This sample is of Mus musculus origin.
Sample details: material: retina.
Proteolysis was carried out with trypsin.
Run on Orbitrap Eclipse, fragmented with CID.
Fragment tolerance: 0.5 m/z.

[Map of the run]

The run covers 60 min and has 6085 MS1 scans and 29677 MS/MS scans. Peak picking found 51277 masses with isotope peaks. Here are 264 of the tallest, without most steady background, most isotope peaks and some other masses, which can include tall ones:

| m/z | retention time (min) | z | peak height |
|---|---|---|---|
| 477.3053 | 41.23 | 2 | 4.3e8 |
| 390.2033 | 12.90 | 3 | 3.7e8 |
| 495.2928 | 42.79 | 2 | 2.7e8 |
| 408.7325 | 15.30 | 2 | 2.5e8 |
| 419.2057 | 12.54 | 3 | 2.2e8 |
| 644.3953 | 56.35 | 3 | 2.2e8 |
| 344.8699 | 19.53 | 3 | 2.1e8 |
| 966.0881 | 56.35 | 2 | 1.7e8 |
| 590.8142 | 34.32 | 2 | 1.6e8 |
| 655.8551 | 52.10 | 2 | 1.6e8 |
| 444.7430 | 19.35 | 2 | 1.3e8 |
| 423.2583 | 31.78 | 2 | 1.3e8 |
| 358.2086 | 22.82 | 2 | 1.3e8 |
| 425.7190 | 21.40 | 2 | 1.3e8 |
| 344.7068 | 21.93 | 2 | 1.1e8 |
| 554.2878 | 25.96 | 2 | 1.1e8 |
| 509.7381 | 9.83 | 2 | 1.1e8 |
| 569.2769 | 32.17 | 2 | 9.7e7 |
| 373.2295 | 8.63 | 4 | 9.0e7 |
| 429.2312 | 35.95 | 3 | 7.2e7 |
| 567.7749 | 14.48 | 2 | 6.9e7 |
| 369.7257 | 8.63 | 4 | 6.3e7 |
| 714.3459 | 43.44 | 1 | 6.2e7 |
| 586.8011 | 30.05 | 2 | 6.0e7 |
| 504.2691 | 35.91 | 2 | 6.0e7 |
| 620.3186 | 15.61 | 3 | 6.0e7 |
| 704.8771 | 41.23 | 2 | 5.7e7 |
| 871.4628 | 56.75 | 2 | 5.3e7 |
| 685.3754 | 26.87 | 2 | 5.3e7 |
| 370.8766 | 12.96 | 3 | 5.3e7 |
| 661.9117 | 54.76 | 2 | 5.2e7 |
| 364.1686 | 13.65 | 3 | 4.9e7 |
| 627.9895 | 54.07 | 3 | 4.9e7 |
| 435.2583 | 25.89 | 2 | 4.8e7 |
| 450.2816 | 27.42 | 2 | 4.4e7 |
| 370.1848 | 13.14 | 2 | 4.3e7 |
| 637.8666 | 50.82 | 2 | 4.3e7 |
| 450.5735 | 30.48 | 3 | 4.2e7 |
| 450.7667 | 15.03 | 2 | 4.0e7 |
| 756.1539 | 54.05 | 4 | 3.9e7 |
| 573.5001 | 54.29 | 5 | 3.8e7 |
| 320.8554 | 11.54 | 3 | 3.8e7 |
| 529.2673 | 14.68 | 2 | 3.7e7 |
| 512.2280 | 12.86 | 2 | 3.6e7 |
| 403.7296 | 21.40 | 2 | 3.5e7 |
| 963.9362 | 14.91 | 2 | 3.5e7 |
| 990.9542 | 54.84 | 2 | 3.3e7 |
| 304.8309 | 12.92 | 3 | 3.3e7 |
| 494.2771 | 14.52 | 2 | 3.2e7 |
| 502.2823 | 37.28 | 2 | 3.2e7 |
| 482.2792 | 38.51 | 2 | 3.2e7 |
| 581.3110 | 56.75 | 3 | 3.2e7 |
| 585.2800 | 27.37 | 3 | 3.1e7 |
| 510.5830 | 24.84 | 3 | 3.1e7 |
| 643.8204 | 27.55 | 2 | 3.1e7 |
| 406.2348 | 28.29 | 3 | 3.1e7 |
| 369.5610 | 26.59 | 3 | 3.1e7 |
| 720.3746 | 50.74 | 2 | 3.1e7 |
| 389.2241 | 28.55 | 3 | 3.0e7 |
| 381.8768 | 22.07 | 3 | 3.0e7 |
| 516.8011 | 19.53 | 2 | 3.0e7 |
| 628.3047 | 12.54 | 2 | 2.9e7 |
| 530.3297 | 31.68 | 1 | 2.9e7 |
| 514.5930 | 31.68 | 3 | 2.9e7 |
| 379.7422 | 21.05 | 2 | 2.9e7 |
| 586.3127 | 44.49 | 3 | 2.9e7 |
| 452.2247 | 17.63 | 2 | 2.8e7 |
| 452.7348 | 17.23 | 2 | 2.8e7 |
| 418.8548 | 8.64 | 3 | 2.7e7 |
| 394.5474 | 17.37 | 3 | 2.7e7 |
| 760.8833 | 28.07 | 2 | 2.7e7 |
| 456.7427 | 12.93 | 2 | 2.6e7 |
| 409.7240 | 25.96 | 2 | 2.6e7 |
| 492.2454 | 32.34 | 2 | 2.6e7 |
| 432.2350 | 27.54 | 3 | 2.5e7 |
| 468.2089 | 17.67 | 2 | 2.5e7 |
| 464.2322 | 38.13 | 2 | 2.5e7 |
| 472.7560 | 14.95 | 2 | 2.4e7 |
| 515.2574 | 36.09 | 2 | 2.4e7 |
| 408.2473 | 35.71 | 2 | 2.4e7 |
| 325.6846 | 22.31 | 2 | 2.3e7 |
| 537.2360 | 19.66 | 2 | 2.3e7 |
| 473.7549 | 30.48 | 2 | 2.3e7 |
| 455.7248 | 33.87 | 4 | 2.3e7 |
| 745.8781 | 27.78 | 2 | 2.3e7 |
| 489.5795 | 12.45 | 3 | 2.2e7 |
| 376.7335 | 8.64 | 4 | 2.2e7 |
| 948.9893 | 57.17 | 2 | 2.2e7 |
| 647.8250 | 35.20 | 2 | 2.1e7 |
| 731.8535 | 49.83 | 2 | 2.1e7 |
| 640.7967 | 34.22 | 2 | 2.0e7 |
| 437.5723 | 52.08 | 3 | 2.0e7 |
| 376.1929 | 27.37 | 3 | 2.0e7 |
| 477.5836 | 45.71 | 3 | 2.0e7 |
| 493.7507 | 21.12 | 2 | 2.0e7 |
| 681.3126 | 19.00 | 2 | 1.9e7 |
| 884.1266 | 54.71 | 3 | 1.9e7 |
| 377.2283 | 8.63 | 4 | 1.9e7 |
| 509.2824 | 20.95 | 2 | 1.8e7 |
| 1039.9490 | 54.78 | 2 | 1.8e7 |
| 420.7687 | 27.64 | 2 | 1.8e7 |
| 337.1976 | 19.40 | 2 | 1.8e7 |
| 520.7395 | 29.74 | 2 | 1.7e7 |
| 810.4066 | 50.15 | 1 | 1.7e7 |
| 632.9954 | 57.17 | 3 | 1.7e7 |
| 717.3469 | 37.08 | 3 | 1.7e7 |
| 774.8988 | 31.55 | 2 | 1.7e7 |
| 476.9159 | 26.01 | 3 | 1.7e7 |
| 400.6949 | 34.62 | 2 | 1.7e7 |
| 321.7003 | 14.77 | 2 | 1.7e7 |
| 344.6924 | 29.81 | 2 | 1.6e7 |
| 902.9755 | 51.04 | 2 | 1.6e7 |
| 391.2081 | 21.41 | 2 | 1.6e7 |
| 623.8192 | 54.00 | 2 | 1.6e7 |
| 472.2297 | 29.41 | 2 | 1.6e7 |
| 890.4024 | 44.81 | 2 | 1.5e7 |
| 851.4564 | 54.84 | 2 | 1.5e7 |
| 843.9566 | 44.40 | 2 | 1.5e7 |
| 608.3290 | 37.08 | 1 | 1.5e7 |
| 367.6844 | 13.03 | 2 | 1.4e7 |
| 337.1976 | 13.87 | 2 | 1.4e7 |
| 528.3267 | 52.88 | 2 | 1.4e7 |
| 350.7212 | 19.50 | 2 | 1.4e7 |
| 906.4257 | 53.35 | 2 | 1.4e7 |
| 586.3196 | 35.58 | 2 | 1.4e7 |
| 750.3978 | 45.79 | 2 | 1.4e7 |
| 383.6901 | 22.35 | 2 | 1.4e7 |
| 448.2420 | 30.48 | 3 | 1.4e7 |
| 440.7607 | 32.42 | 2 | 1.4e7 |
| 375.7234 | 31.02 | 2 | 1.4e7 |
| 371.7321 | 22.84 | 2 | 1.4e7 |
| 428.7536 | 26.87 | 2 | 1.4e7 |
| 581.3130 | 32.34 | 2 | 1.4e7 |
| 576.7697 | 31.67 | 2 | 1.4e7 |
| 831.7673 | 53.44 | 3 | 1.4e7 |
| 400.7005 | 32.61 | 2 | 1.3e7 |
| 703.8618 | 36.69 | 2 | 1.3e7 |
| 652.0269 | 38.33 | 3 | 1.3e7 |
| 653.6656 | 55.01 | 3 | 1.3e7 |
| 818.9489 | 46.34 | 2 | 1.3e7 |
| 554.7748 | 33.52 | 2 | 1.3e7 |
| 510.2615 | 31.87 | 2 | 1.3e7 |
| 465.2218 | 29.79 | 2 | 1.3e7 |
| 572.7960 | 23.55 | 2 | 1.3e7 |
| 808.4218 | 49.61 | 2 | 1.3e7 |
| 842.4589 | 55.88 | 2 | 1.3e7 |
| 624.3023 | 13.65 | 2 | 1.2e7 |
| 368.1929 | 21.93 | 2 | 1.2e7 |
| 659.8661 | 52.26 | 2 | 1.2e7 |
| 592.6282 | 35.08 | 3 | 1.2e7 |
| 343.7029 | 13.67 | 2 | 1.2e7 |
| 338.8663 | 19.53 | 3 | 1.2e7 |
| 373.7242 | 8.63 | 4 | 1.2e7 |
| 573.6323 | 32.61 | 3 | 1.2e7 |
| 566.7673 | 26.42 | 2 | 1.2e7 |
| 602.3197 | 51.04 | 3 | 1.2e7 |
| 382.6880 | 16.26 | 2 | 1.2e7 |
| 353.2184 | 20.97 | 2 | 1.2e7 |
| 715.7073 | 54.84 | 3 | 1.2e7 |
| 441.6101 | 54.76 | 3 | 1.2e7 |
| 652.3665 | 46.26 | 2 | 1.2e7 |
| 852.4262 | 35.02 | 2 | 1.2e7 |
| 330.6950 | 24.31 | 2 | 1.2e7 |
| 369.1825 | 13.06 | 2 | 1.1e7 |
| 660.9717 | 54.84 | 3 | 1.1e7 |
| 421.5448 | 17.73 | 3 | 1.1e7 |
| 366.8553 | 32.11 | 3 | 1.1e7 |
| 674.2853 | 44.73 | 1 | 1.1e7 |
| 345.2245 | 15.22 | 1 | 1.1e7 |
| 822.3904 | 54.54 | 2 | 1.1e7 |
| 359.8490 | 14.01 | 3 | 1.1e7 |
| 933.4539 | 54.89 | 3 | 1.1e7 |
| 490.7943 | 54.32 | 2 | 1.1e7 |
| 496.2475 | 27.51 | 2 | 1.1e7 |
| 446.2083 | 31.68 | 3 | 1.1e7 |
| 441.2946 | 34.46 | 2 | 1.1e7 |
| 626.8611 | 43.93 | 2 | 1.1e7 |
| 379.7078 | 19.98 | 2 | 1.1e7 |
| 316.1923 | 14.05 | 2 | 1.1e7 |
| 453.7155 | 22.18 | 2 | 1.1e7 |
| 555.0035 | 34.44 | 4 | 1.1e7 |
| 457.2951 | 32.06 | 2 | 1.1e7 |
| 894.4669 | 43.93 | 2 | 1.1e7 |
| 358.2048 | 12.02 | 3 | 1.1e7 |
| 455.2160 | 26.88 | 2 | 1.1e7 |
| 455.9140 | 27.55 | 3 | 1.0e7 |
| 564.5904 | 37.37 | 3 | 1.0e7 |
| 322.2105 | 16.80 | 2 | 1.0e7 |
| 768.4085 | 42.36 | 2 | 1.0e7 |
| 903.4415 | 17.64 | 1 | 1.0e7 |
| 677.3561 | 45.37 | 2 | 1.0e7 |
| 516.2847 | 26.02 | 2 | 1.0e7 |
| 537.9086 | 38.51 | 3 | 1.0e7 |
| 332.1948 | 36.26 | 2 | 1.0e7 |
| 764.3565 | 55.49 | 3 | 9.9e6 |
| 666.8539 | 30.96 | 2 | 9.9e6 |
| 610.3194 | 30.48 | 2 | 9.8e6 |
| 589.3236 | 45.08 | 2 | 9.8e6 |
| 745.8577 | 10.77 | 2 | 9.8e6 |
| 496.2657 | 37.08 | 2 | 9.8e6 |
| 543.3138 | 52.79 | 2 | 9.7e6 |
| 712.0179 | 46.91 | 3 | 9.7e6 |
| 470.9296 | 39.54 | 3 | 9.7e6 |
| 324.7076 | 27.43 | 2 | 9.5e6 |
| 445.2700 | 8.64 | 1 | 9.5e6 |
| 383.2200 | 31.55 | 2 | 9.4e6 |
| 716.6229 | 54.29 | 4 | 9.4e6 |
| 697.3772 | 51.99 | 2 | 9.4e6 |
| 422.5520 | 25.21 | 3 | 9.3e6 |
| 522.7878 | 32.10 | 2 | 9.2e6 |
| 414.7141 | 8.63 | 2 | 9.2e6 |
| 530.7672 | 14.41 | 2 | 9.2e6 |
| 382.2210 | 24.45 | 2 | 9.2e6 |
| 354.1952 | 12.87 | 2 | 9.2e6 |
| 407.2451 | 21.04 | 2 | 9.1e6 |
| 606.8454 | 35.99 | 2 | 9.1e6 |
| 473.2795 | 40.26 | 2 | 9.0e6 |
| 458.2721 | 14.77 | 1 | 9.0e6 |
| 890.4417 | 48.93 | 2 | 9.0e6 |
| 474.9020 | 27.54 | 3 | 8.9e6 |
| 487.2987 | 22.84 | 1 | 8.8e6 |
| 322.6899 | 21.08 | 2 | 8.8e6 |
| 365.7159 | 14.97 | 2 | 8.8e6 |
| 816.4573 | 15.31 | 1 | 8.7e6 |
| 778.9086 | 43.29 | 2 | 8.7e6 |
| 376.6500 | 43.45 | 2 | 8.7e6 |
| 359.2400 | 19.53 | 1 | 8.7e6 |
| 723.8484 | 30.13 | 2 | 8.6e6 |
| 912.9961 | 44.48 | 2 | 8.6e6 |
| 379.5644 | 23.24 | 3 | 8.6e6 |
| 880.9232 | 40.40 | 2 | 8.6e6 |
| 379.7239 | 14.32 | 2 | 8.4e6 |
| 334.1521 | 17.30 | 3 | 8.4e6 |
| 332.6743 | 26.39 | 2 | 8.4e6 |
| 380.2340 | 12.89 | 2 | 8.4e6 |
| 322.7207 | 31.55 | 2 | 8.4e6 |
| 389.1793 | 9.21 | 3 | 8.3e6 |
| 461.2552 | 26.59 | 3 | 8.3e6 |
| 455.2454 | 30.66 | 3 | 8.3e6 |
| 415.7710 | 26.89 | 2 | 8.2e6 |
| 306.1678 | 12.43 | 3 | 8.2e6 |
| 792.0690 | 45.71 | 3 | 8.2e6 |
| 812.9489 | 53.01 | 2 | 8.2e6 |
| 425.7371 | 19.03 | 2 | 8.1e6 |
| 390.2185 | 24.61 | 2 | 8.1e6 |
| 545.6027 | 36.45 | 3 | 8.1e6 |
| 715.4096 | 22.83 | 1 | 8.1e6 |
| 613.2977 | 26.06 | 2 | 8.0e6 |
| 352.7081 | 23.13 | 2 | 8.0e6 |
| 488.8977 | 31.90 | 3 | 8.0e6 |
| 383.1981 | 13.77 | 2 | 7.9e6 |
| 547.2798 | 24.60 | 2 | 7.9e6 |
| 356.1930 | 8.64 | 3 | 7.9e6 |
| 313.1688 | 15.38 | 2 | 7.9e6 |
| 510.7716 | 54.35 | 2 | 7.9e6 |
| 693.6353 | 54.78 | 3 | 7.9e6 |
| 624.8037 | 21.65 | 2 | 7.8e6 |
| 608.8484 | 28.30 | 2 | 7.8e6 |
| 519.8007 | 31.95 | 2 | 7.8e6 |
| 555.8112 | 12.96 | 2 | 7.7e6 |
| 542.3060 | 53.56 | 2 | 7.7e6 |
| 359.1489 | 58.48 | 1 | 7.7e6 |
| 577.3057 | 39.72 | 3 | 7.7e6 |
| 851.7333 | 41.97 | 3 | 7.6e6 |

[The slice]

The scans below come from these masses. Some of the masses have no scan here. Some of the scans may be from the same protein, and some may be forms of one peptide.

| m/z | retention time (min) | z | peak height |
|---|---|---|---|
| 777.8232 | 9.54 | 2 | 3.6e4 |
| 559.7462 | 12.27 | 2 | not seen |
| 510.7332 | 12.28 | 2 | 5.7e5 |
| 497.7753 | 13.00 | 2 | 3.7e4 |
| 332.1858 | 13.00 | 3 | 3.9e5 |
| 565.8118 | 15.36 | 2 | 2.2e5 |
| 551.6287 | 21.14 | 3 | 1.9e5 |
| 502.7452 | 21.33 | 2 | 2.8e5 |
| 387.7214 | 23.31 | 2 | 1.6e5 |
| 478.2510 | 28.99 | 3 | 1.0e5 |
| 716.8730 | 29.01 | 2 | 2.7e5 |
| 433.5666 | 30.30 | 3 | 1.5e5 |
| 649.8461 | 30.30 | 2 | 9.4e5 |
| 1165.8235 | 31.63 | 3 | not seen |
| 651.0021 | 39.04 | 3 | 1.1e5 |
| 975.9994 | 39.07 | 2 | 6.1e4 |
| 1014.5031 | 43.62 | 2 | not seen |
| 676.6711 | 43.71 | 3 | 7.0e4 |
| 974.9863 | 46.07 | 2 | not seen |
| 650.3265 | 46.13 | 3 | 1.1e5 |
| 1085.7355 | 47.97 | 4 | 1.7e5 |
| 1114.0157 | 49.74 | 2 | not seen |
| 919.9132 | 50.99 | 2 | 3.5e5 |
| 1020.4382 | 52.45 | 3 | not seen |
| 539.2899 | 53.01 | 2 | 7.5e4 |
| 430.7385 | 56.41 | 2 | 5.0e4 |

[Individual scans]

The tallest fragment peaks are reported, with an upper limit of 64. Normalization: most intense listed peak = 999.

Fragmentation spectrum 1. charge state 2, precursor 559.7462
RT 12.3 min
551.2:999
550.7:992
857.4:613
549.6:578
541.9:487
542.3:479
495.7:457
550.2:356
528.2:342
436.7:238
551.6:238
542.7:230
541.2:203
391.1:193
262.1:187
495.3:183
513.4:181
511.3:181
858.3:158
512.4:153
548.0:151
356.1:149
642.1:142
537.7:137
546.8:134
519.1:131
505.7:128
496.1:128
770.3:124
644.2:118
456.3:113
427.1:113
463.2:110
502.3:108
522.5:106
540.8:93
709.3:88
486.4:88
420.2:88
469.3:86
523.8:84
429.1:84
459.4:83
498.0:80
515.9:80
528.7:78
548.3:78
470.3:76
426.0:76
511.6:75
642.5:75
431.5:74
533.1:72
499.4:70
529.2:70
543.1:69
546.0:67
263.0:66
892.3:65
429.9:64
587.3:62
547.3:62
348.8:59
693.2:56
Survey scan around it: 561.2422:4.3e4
Peptide: FNSQSQAEAH [99%]
Peaks accounted for: y3 = 356.1, y4 = 427.1, y6 = 642.1, y7 = 770.3, y8 = 857.4, y8++ = 429.1, y9++ = 486.4, b2 = 262.1, b8 = 892.3, b5-H2O = 546.0, parent-H2O++ = 551.2, y8 isotope = 858.3

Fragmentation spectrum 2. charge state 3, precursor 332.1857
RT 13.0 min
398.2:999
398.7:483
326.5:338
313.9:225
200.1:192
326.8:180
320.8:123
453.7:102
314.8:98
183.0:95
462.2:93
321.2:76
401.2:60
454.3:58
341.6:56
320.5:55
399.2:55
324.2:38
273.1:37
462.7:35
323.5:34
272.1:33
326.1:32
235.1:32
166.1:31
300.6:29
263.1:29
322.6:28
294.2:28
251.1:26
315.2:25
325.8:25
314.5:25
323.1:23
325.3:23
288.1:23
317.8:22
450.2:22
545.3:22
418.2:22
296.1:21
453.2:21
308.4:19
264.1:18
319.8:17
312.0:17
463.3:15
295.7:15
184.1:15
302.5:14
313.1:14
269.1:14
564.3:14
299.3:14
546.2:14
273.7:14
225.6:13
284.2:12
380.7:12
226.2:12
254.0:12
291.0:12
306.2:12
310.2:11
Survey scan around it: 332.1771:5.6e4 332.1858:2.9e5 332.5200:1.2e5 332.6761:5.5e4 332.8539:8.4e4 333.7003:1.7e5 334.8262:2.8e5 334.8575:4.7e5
Peptide: AQLHQELR [98%]
Peaks accounted for: y2 = 288.1, y4 = 545.3, y6++ = 398.2, y7++ = 462.2, b2 = 200.1, b4 = 450.2, b2-NH3 = 183.0, y7-NH3++ or y7-H2O++ = 453.7, parent-H2O+++ = 326.5

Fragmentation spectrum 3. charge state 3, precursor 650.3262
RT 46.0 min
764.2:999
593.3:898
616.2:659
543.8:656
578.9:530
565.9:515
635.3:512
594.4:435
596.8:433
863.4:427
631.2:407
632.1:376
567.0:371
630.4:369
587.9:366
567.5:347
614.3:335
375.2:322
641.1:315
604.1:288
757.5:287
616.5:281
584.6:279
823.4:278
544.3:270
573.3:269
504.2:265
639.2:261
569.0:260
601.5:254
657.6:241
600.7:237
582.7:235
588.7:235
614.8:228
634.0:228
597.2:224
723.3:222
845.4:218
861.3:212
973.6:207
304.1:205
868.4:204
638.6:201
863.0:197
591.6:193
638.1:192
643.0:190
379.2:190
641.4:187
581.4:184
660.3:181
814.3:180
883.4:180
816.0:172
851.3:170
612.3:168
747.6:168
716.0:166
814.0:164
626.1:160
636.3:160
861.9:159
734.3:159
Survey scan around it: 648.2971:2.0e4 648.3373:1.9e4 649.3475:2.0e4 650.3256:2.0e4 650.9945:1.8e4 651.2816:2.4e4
Peptide: VQTSTLSQQLVEMEAER [99%]
Peaks accounted for: y2 = 304.1, y3 = 375.2, y4 = 504.2, y5 = 635.3, y6 = 764.2, y7 = 863.4, y11++ = 660.3, y15++ = 861.9, b6 = 630.4, b9 = 973.6, b10++ = 543.8, b11++ = 593.3, b13++ = 723.3, b15++ = 823.4, b6-H2O = 612.3, b8 or y7-H2O = 845.4, y5 isotope = 636.3

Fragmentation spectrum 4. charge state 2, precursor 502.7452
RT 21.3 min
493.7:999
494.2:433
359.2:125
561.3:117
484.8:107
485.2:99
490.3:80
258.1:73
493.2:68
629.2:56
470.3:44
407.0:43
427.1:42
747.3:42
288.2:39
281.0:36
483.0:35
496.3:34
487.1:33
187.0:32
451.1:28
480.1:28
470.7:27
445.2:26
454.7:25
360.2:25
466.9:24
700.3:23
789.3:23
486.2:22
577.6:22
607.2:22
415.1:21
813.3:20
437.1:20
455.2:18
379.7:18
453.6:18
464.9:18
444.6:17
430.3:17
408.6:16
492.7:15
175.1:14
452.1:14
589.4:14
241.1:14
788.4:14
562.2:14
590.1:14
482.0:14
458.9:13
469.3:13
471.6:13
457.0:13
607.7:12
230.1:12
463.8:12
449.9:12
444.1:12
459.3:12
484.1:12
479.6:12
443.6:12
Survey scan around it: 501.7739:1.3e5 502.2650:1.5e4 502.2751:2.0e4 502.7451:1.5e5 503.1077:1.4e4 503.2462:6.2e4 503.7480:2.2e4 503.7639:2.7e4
Peptide: QEGEAMALR [99%]
Peaks accounted for: y2 = 288.2, y3 = 359.2, y4 = 490.3, y5 = 561.3, y7 = 747.3, b2 = 258.1, b4-NH3 = 427.1, b6-NH3 = 629.2, b7-NH3 = 700.3, parent-H2O++ = 493.7, y3 isotope = 360.2, y5 isotope = 562.2

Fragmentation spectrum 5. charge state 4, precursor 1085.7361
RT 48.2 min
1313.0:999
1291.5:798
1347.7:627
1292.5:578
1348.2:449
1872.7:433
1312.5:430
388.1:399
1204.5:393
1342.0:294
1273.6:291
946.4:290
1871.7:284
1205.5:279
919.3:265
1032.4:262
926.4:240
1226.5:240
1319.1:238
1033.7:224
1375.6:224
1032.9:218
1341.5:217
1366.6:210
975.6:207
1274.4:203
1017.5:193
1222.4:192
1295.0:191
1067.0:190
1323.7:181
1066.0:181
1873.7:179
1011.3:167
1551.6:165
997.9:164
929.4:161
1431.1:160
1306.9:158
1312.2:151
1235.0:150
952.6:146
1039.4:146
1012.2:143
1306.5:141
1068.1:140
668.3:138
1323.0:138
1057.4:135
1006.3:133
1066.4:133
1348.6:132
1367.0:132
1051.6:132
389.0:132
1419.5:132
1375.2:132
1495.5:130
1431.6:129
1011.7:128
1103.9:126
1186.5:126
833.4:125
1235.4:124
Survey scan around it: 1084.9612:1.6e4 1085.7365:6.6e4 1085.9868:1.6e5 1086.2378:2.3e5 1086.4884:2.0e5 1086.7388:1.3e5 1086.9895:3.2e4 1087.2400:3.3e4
Peptide: SISEESAELEESPPLGSEPPAQPESQEEETQVTEETASPQG [35%]
Peaks accounted for: y4 = 388.1, y9 = 919.3, b8 = 833.4, b9 = 946.4, b11 = 1204.5, b12 = 1291.5, b18 = 1871.7, b20++ = 1033.7, b10-H2O = 1057.4, b12-H2O = 1273.6, y4 isotope = 389.0, b11 isotope = 1205.5, b12-H2O isotope = 1274.4, b12 isotope = 1292.5

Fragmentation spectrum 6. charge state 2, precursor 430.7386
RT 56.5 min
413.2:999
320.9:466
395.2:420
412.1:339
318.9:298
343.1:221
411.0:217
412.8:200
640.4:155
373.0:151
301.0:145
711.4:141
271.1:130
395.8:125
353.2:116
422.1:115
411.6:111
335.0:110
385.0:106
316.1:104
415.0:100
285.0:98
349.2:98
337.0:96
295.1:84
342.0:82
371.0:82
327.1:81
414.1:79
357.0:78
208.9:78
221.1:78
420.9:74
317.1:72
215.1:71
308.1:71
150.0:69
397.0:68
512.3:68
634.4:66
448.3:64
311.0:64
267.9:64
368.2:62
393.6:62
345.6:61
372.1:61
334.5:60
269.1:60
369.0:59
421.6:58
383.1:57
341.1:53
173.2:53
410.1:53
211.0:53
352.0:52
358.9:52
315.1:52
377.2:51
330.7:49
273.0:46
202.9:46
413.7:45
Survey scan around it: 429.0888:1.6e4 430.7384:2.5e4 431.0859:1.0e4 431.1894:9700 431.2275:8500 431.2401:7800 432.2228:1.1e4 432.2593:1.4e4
Peptide: ILWVQAM [95%]
Peaks accounted for: y1 = 150.0, y2 = 221.1, y3 = 349.2, b3 = 413.2, b4 = 512.3, b5 = 640.4, b6 = 711.4, b3-H2O = 395.2

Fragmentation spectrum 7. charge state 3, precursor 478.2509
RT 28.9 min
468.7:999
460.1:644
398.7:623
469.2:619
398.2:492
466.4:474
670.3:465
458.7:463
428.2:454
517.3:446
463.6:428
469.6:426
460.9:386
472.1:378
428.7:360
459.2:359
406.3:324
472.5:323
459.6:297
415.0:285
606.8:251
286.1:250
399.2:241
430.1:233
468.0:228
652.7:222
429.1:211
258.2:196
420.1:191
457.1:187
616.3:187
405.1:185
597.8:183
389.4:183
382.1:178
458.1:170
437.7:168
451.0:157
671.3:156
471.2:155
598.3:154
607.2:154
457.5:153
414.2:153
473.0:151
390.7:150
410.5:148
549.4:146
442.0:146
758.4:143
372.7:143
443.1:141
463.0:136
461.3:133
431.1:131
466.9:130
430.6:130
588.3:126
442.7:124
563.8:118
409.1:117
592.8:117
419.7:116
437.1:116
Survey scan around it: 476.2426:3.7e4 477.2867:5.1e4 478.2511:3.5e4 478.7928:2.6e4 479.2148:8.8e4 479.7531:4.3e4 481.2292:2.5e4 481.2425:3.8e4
Peptide: QSSSLGEQVQTLR [99%]
Peaks accounted for: y3 = 389.4, y4 = 517.3, y5 = 616.3, y6++ = 372.7, b8++ = 409.1, b9++ = 458.7, parent-H2O+++ = 472.5

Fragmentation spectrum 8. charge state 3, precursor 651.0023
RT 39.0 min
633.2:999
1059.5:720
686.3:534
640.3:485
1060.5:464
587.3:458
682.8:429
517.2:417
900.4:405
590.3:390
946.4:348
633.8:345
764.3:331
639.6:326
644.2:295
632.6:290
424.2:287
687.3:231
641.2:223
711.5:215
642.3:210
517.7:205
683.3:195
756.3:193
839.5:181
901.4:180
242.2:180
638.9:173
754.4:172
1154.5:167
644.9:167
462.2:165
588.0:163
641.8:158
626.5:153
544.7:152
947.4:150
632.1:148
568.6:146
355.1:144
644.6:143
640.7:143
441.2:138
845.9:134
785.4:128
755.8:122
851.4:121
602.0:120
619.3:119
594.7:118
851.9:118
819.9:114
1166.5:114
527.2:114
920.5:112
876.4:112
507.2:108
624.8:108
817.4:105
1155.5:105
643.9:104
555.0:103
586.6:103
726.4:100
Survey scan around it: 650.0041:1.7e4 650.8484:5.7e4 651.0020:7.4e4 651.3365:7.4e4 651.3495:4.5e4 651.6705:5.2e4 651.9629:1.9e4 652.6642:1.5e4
Peptide: AQIQAQNPSIDVVYYNK [99%]
Peaks accounted for: y3 = 424.2, y4 = 587.3, y5 = 686.3, y6 = 785.4, y7 = 900.4, y8++ = 507.2, y13++ = 756.3, y14++ = 819.9, y15++ = 876.4, b4 = 441.2, b6 = 640.3, b7 = 754.4, b8 = 851.4, b11 = 1166.5, b12++ = 633.2, b13++ = 682.8, b14++ = 764.3, b15++ = 845.9, b9-H2O = 920.5, b10-H2O++ = 517.2, a7 = 726.4, y5 isotope = 687.3, y7 isotope = 901.4

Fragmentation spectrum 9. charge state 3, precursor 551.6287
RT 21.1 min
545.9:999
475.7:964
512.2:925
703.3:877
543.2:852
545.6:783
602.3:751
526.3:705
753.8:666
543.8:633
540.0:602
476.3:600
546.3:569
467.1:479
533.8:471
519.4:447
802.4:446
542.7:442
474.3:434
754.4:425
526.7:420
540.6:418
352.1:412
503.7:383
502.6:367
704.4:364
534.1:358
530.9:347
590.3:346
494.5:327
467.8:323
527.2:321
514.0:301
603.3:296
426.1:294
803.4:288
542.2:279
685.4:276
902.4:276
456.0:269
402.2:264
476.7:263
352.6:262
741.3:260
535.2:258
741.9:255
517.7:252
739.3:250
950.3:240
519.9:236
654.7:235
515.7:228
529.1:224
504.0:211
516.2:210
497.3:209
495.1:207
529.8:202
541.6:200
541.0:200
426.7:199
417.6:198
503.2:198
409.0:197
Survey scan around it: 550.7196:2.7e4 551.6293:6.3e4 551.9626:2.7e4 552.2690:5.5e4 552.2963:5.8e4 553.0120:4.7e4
Peptide: GNLTHSLQVTQQQAK [99%]
Peaks accounted for: y4 = 474.3, y5 = 602.3, y6 = 703.3, y7 = 802.4, y7++ = 402.2, y13++ = 741.3, b8++ = 426.1, b9 = 950.3, b9++ = 475.7, b10++ = 526.3, b11++ = 590.3, b12++ = 654.7, b14++ = 753.8, parent-H2O+++ = 545.9, y5 isotope = 603.3, y6 isotope = 704.4, y7 isotope = 803.4

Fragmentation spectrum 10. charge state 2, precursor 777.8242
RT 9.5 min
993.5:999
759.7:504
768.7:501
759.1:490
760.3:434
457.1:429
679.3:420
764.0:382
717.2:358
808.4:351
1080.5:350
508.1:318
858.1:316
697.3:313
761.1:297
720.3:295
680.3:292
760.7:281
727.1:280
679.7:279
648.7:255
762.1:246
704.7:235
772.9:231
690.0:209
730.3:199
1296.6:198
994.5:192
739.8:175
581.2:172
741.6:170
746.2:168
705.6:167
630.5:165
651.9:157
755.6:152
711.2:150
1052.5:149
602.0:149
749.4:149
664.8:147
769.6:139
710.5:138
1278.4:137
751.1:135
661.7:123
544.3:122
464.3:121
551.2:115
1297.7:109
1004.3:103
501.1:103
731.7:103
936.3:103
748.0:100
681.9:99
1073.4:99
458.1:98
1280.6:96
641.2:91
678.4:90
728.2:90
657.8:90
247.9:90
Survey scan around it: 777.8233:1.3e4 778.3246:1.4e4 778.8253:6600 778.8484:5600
Peptide: EEDTSGQEQSDTTK [99%]
Peaks accounted for: y4 = 464.3, y5 = 551.2, y6 = 679.3, y7 = 808.4, y8 = 936.3, y9 = 993.5, y10 = 1080.5, y12 = 1296.6, b9 = 1004.3, b4-H2O = 457.1, b5-H2O = 544.3, b7-NH3 = 730.3, b10-H2O = 1073.4, parent-H2O++ = 768.7, b4-H2O isotope = 458.1, y9 isotope = 994.5, y12 isotope = 1297.7

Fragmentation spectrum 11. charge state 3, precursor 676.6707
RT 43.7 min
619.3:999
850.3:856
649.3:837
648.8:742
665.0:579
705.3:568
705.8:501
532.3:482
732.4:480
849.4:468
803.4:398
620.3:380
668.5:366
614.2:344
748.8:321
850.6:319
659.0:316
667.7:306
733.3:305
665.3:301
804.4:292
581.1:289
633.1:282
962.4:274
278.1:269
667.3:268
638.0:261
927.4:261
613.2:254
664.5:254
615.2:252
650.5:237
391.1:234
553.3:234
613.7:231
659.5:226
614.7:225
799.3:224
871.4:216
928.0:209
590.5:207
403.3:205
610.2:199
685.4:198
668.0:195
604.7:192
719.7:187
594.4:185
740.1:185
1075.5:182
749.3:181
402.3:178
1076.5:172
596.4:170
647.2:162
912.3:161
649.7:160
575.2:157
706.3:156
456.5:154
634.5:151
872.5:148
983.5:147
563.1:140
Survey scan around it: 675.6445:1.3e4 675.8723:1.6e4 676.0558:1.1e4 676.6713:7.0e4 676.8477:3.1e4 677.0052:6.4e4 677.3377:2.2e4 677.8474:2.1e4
Peptide: EQLDQANLANQALSEDIR [99%]
Peaks accounted for: y3 = 403.3, y4 = 532.3, y5 = 619.3, y6 = 732.4, y7 = 803.4, y7++ = 402.3, b5 = 614.2, b6 = 685.4, b7 = 799.3, b9 = 983.5, b11++ = 613.2, b12++ = 649.3, b13++ = 705.3, b14++ = 748.8, b16++ = 871.4, b17++ = 927.4, b6-H2O = 667.3, y5 isotope = 620.3

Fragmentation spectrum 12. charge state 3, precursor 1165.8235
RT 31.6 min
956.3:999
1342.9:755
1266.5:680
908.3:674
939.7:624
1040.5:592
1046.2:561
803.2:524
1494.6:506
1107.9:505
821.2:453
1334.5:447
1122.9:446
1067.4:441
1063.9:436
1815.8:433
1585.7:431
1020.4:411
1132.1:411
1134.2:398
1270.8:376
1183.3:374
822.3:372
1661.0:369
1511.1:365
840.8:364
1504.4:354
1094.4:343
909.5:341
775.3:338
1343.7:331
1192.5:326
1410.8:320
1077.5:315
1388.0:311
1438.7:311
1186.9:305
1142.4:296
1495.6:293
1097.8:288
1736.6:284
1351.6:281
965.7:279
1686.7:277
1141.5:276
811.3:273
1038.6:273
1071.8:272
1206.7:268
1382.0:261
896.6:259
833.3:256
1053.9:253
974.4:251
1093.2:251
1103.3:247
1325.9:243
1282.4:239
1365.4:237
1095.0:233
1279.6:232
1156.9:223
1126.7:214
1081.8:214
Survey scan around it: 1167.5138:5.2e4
Peptide: FTGYQTIQQQSSSETEGEGGNTADASSEEEGDR [90%]
Peaks accounted for: y7 = 821.2, y8 = 908.3, y10 = 1094.4, y12 = 1266.5, y15 = 1494.6, y17++ = 840.8, y19++ = 956.3, y20++ = 1020.4, y21++ = 1063.9, y22++ = 1107.9, y26++ = 1342.9, b7 = 811.3, b9 = 1067.4, b11 = 1282.4, b14 = 1585.7, b15 = 1686.7, b16 = 1815.8, b27++ = 1382.0, b29++ = 1511.1, b32++ = 1661.0, b12-H2O = 1351.6, y23-NH3++ or y23-H2O++ = 1142.4, y15 isotope = 1495.6

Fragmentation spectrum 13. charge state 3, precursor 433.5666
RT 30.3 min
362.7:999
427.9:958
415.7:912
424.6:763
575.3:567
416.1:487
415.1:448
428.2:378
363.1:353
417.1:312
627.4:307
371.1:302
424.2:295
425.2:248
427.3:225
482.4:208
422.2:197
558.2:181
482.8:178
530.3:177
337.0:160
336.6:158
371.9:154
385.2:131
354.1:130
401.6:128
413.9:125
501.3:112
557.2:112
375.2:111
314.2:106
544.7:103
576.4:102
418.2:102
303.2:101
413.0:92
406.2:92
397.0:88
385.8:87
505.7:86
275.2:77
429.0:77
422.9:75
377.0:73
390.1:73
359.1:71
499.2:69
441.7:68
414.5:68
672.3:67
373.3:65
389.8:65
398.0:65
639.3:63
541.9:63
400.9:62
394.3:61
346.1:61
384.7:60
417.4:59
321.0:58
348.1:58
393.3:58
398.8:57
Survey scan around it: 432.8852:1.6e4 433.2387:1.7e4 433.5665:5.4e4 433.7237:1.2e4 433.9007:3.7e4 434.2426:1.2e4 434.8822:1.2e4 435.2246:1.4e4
Peptide: PLYSNPPLNGAR [99%]
Peaks accounted for: y3 = 303.2, y5 = 530.3, y6 = 627.4, y6++ = 314.2, y7++ = 362.7, y10++ = 544.7, b5 = 575.3, b6 = 672.3, b6++ = 337.0, b7++ = 385.2, b5-H2O = 557.2, b5-NH3 = 558.2, a3 = 346.1, parent-H2O+++ = 427.9, b5 isotope = 576.4

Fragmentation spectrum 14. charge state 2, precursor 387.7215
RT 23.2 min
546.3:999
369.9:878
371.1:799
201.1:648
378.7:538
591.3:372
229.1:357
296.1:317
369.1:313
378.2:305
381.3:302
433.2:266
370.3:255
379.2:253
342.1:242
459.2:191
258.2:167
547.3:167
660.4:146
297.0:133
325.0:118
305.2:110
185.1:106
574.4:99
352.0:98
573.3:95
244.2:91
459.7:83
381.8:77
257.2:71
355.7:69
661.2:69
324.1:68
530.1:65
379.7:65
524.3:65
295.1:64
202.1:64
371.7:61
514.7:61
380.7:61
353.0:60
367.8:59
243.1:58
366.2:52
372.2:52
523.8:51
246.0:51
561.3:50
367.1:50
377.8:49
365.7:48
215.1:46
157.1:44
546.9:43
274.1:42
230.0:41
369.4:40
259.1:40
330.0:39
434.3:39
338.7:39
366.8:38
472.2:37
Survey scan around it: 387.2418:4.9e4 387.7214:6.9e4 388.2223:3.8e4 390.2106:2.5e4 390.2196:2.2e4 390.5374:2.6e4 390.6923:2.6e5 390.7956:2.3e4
Peptide: LSGLEQK [50%]
Peaks accounted for: y5 = 574.4, b2 = 201.1, b3 = 258.2, y2-H2O = 257.2, parent-H2O++ = 378.7

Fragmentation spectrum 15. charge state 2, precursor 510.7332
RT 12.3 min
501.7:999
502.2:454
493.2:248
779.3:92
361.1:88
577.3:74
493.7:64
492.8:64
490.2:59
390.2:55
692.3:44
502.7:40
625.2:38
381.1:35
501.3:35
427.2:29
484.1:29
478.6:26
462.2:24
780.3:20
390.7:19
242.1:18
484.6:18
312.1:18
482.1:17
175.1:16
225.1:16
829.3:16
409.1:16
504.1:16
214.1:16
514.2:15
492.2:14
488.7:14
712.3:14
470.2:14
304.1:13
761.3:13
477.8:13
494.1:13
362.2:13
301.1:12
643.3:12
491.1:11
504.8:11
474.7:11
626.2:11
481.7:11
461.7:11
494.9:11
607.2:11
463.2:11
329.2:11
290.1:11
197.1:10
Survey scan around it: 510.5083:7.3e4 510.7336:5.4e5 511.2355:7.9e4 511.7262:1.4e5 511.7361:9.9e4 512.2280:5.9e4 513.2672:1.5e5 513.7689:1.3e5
Peptide: QLSDSEGER [99%]
Peaks accounted for: y3 = 361.1, y4 = 490.2, y5 = 577.3, y6 = 692.3, y7 = 779.3, y7++ = 390.2, y7-H2O++ = 381.1, b4-NH3 = 427.2, parent-H2O++ = 501.7, y3 isotope = 362.2, y4 isotope = 491.1, y7 isotope = 780.3

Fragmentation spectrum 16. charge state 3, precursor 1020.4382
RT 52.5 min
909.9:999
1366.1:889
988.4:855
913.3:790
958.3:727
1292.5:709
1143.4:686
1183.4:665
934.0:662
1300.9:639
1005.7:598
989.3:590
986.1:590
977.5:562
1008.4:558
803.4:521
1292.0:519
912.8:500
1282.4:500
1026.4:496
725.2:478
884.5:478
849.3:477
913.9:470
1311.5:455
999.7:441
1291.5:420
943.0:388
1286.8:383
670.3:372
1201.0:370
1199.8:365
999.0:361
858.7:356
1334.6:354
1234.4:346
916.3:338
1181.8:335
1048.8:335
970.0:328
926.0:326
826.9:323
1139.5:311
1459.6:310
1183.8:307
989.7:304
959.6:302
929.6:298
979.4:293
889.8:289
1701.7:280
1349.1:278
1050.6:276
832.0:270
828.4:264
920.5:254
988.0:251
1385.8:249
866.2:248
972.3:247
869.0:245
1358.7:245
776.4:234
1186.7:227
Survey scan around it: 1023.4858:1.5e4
Peptide: C[Carbamidomethyl]PC[Carbamidomethyl]FHQGAEYAPGDTVKIGC[Carbamidomethyl]NTC[Carbamidomethyl]VC[Carbamidomethyl]R selected as M+2 [60%]
Peaks accounted for: y8 = 1026.4, y9 = 1139.5, y15++ = 869.0, y17++ = 986.1, y18++ = 1050.6, y22+++ = 832.0, b8 = 958.3

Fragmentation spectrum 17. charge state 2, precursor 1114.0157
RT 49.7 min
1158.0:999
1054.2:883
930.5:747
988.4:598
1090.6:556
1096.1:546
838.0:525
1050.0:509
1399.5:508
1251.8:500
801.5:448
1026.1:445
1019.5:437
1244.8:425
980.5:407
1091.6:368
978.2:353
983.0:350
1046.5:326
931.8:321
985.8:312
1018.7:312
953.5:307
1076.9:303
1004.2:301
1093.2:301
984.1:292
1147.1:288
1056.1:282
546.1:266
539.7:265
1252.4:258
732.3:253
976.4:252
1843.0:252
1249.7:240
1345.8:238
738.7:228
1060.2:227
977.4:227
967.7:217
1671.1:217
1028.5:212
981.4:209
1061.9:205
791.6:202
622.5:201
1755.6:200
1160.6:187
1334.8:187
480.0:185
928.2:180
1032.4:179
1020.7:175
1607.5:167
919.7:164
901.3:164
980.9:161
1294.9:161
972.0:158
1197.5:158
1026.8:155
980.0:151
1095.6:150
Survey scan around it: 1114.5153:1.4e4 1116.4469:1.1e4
Peptide: STEESLSEDAFTESELSPIR [90%]
Peaks accounted for: y7 = 801.5, y8 = 930.5, y11 = 1249.7, b16 = 1755.6, b17 = 1843.0, y10-H2O = 1160.6

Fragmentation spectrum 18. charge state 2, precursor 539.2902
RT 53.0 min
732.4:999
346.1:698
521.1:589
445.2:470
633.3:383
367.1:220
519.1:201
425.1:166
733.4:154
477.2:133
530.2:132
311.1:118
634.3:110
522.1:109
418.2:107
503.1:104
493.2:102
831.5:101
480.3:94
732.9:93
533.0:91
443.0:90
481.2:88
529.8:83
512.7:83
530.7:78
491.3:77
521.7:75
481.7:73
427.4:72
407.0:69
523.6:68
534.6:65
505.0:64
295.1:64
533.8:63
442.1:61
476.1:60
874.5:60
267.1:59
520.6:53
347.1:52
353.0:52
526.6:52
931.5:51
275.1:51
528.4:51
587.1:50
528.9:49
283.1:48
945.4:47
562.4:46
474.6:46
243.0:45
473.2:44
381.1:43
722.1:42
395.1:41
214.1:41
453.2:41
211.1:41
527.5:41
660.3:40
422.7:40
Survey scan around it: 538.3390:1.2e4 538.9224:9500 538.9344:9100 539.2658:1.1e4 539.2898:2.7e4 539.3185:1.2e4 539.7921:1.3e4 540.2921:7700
Peptide: FVPFAAVAAAN [99%]
Peaks accounted for: y3 = 275.1, y4 = 346.1, y5 = 445.2, y9 = 831.5, b4 = 491.3, b5 = 562.4, b6 = 633.3, b7 = 732.4, b9 = 874.5, b10 = 945.4, b4-H2O = 473.2, parent-H2O++ = 530.2, b6 isotope = 634.3

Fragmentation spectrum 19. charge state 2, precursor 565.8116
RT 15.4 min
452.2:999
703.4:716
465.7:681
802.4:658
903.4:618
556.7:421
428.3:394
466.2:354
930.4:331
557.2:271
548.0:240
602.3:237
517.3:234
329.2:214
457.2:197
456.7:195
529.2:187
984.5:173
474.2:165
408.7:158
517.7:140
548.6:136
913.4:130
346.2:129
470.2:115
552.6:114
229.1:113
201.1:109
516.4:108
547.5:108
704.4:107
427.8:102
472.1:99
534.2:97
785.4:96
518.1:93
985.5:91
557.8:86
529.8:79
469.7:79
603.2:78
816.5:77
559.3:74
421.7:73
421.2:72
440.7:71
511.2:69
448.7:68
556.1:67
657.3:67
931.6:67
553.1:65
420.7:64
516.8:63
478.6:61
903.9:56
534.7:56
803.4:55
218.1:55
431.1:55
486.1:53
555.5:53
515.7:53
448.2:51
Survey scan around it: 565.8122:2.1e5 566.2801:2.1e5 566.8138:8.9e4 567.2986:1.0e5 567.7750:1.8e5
Compared with scan 9, the neutral mass is about 522.26 Da lighter. Recurring here: that scan's y4, y5, y6 and y7. Moved by the same mass: that scan's b9 to 428.3 (b4 here).
Peptide: SLQVTQQQAK [99%]
Peaks accounted for: y2 = 218.1, y3 = 346.2, y4 = 474.2, y5 = 602.3, y6 = 703.4, y7 = 802.4, y8 = 930.4, y8++ = 465.7, b2 = 201.1, b3 = 329.2, b4 = 428.3, b5 = 529.2, b6 = 657.3, b7 = 785.4, b8 = 913.4, b9 = 984.5, y4-NH3 = 457.2, b5-H2O = 511.2, parent-H2O++ = 556.7, y5 isotope = 603.2, y6 isotope = 704.4, y7 isotope = 803.4, y8 isotope = 931.6, b9 isotope = 985.5

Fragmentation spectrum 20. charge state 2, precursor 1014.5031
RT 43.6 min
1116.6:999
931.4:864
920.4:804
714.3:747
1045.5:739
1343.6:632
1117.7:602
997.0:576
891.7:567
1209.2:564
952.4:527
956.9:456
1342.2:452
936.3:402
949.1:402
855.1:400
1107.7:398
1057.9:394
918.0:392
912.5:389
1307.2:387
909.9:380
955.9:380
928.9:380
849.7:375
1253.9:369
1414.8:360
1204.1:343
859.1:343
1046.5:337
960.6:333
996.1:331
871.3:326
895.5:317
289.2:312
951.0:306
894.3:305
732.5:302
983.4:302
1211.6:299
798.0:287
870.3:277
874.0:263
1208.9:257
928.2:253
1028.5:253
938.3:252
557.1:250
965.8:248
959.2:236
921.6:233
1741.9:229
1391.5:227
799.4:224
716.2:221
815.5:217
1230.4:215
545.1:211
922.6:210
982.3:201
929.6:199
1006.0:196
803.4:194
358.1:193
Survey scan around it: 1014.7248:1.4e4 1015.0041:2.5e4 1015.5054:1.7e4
The same neutral mass as scan 11, at another charge and at about the same time. Recurring here: that scan's b7, b9, y6 and y7.
Peptide: EQLDQANLANQALSEDIR [90%]
Peaks accounted for: y6 = 732.5, y7 = 803.4, y8 = 931.4, y9 = 1045.5, y10 = 1116.6, y12 = 1343.6, y13 = 1414.8, b7 = 799.4, b8 = 912.5, b9 = 983.4, y9-NH3 = 1028.5, y11-H2O = 1211.6, b8-H2O = 894.3, b8-NH3 = 895.5, b13-H2O = 1391.5, y9 isotope = 1046.5, y10 isotope = 1117.7

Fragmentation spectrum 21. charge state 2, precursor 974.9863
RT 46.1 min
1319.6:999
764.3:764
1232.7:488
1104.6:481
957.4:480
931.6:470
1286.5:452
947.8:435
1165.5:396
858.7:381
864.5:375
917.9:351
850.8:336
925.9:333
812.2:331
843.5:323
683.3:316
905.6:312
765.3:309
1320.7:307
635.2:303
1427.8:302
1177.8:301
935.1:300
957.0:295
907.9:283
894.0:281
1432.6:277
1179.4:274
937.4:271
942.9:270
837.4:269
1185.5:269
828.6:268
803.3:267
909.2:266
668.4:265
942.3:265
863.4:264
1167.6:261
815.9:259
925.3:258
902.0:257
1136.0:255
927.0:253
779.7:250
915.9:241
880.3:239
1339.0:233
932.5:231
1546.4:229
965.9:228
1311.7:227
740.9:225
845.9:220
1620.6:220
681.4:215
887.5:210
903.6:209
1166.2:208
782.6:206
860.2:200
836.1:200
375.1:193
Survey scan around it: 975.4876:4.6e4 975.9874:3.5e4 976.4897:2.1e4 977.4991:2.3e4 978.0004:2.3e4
The same neutral mass as scan 3, in a different charge state and at about the same time. The peaks in common include that scan's y3, y5, y6 and y7.
Peptide: VQTSTLSQQLVEMEAER [99%]
Peaks accounted for: y3 = 375.1, y5 = 635.2, y6 = 764.3, y7 = 863.4, y9 = 1104.6, y10 = 1232.7, y11 = 1319.6, y12 = 1432.6, y14 = 1620.6, y16++ = 925.9, b11 = 1185.5, b8-NH3 = 828.6, b11-H2O = 1167.6, b13-H2O = 1427.8, parent-H2O++ = 965.9, y6 isotope = 765.3, y11 isotope = 1320.7

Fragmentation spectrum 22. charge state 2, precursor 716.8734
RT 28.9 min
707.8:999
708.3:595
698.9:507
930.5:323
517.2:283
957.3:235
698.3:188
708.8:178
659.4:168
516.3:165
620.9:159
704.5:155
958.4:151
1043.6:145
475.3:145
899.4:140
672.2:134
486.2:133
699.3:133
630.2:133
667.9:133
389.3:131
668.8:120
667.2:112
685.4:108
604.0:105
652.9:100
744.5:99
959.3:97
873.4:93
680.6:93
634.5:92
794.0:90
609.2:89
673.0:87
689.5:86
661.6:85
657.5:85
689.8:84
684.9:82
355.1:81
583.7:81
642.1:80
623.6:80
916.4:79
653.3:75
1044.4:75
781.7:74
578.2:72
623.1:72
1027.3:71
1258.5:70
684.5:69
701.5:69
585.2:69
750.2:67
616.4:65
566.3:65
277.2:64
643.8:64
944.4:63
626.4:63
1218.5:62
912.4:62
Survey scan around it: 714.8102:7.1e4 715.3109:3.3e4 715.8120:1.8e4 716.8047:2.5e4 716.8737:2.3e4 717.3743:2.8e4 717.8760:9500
The same neutral mass as scan 7, in a different charge state and at about the same time. Shared peaks include scan 7's y3, y4 and y5.
Peptide: QSSSLGEQVQTLR [99%]
Peaks accounted for: y3 = 389.3, y4 = 517.2, y5 = 616.4, y6 = 744.5, y7 = 873.4, y8 = 930.5, y9 = 1043.6, y11++ = 609.2, y12++ = 652.9, b9 = 916.4, b12 = 1258.5, y8-H2O = 912.4, y12-H2O++ = 643.8, b5-NH3 = 486.2, b7-NH3 = 672.2, b9-NH3 = 899.4, b10-NH3 = 1027.3, a5 = 475.3, parent-H2O++ = 707.8

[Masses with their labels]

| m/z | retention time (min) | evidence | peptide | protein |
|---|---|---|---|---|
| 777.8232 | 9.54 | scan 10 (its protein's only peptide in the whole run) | EEDTSGQEQSDTTK | Rabl2 (rests on one peptide) |
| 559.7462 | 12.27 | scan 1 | FNSQSQAEAH | Znf385a |
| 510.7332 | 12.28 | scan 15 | QLSDSEGER | Crocc |
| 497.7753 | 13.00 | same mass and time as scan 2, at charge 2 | AQLHQELR | Crocc |
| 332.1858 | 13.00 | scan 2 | AQLHQELR | Crocc |
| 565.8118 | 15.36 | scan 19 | SLQVTQQQAK | Crocc |
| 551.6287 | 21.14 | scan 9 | GNLTHSLQVTQQQAK | Crocc |
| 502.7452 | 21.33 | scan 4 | QEGEAMALR | Crocc |
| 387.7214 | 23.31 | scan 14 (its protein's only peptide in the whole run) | LSGLEQK (uncertain) | Kmt2d, if the peptide is right (rests on one peptide) |
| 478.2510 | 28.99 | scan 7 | QSSSLGEQVQTLR | Crocc |
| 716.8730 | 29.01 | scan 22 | QSSSLGEQVQTLR | Crocc |
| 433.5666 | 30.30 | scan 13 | PLYSNPPLNGAR | Got2 |
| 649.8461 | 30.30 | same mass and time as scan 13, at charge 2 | PLYSNPPLNGAR | Got2 |
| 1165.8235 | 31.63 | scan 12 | FTGYQTIQQQSSSETEGEGGNTADASSEEEGDR | Hdgfl3 |
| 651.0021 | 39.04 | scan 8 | AQIQAQNPSIDVVYYNK | Sfxn3 |
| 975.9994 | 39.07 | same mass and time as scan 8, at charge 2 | AQIQAQNPSIDVVYYNK | Sfxn3 |
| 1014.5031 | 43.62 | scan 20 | EQLDQANLANQALSEDIR | Crocc |
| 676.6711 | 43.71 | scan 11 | EQLDQANLANQALSEDIR | Crocc |
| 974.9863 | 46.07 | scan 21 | VQTSTLSQQLVEMEAER | Crocc |
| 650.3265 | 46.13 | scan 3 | VQTSTLSQQLVEMEAER | Crocc |
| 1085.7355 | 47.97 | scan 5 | SISEESAELEESPPLGSEPPAQPESQEEETQVTEETASPQG (only a guess) | - |
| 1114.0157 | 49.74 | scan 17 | STEESLSEDAFTESELSPIR | Oxr1 |
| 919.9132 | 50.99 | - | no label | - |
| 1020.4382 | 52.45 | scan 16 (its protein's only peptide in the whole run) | C[Carbamidomethyl]PC[Carbamidomethyl]FHQGAEYAPGDTVKIGC[Carbamidomethyl]NTC[Carbamidomethyl]VC[Carbamidomethyl]R selected as M+2 (uncertain) | Vwf, if the peptide is right (rests on one peptide) |
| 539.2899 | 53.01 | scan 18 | FVPFAAVAAAN | Sfxn3 (or a close relative) |
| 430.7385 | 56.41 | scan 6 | ILWVQAM | Cadps (or a close relative) |

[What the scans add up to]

- Scans 2, 3, 4, 7, 9, 11, 15, 19, 20, 21 and 22: 8 peptides of Rootletin (Crocc, Q8CJ40). These scans cover residues 243-260, 556-564, 607-621, 1523-1539, 1776-1788, 1816-1824 and 1987-1994 of its 2009 residues.
- Scans 8 and 18: 2 peptides of Sideroflexin-3 (Sfxn3, Q91V61). These scans cover residues 178-188 and 303-319 of its 321 residues. 1 of the peptides could also come from a close relative.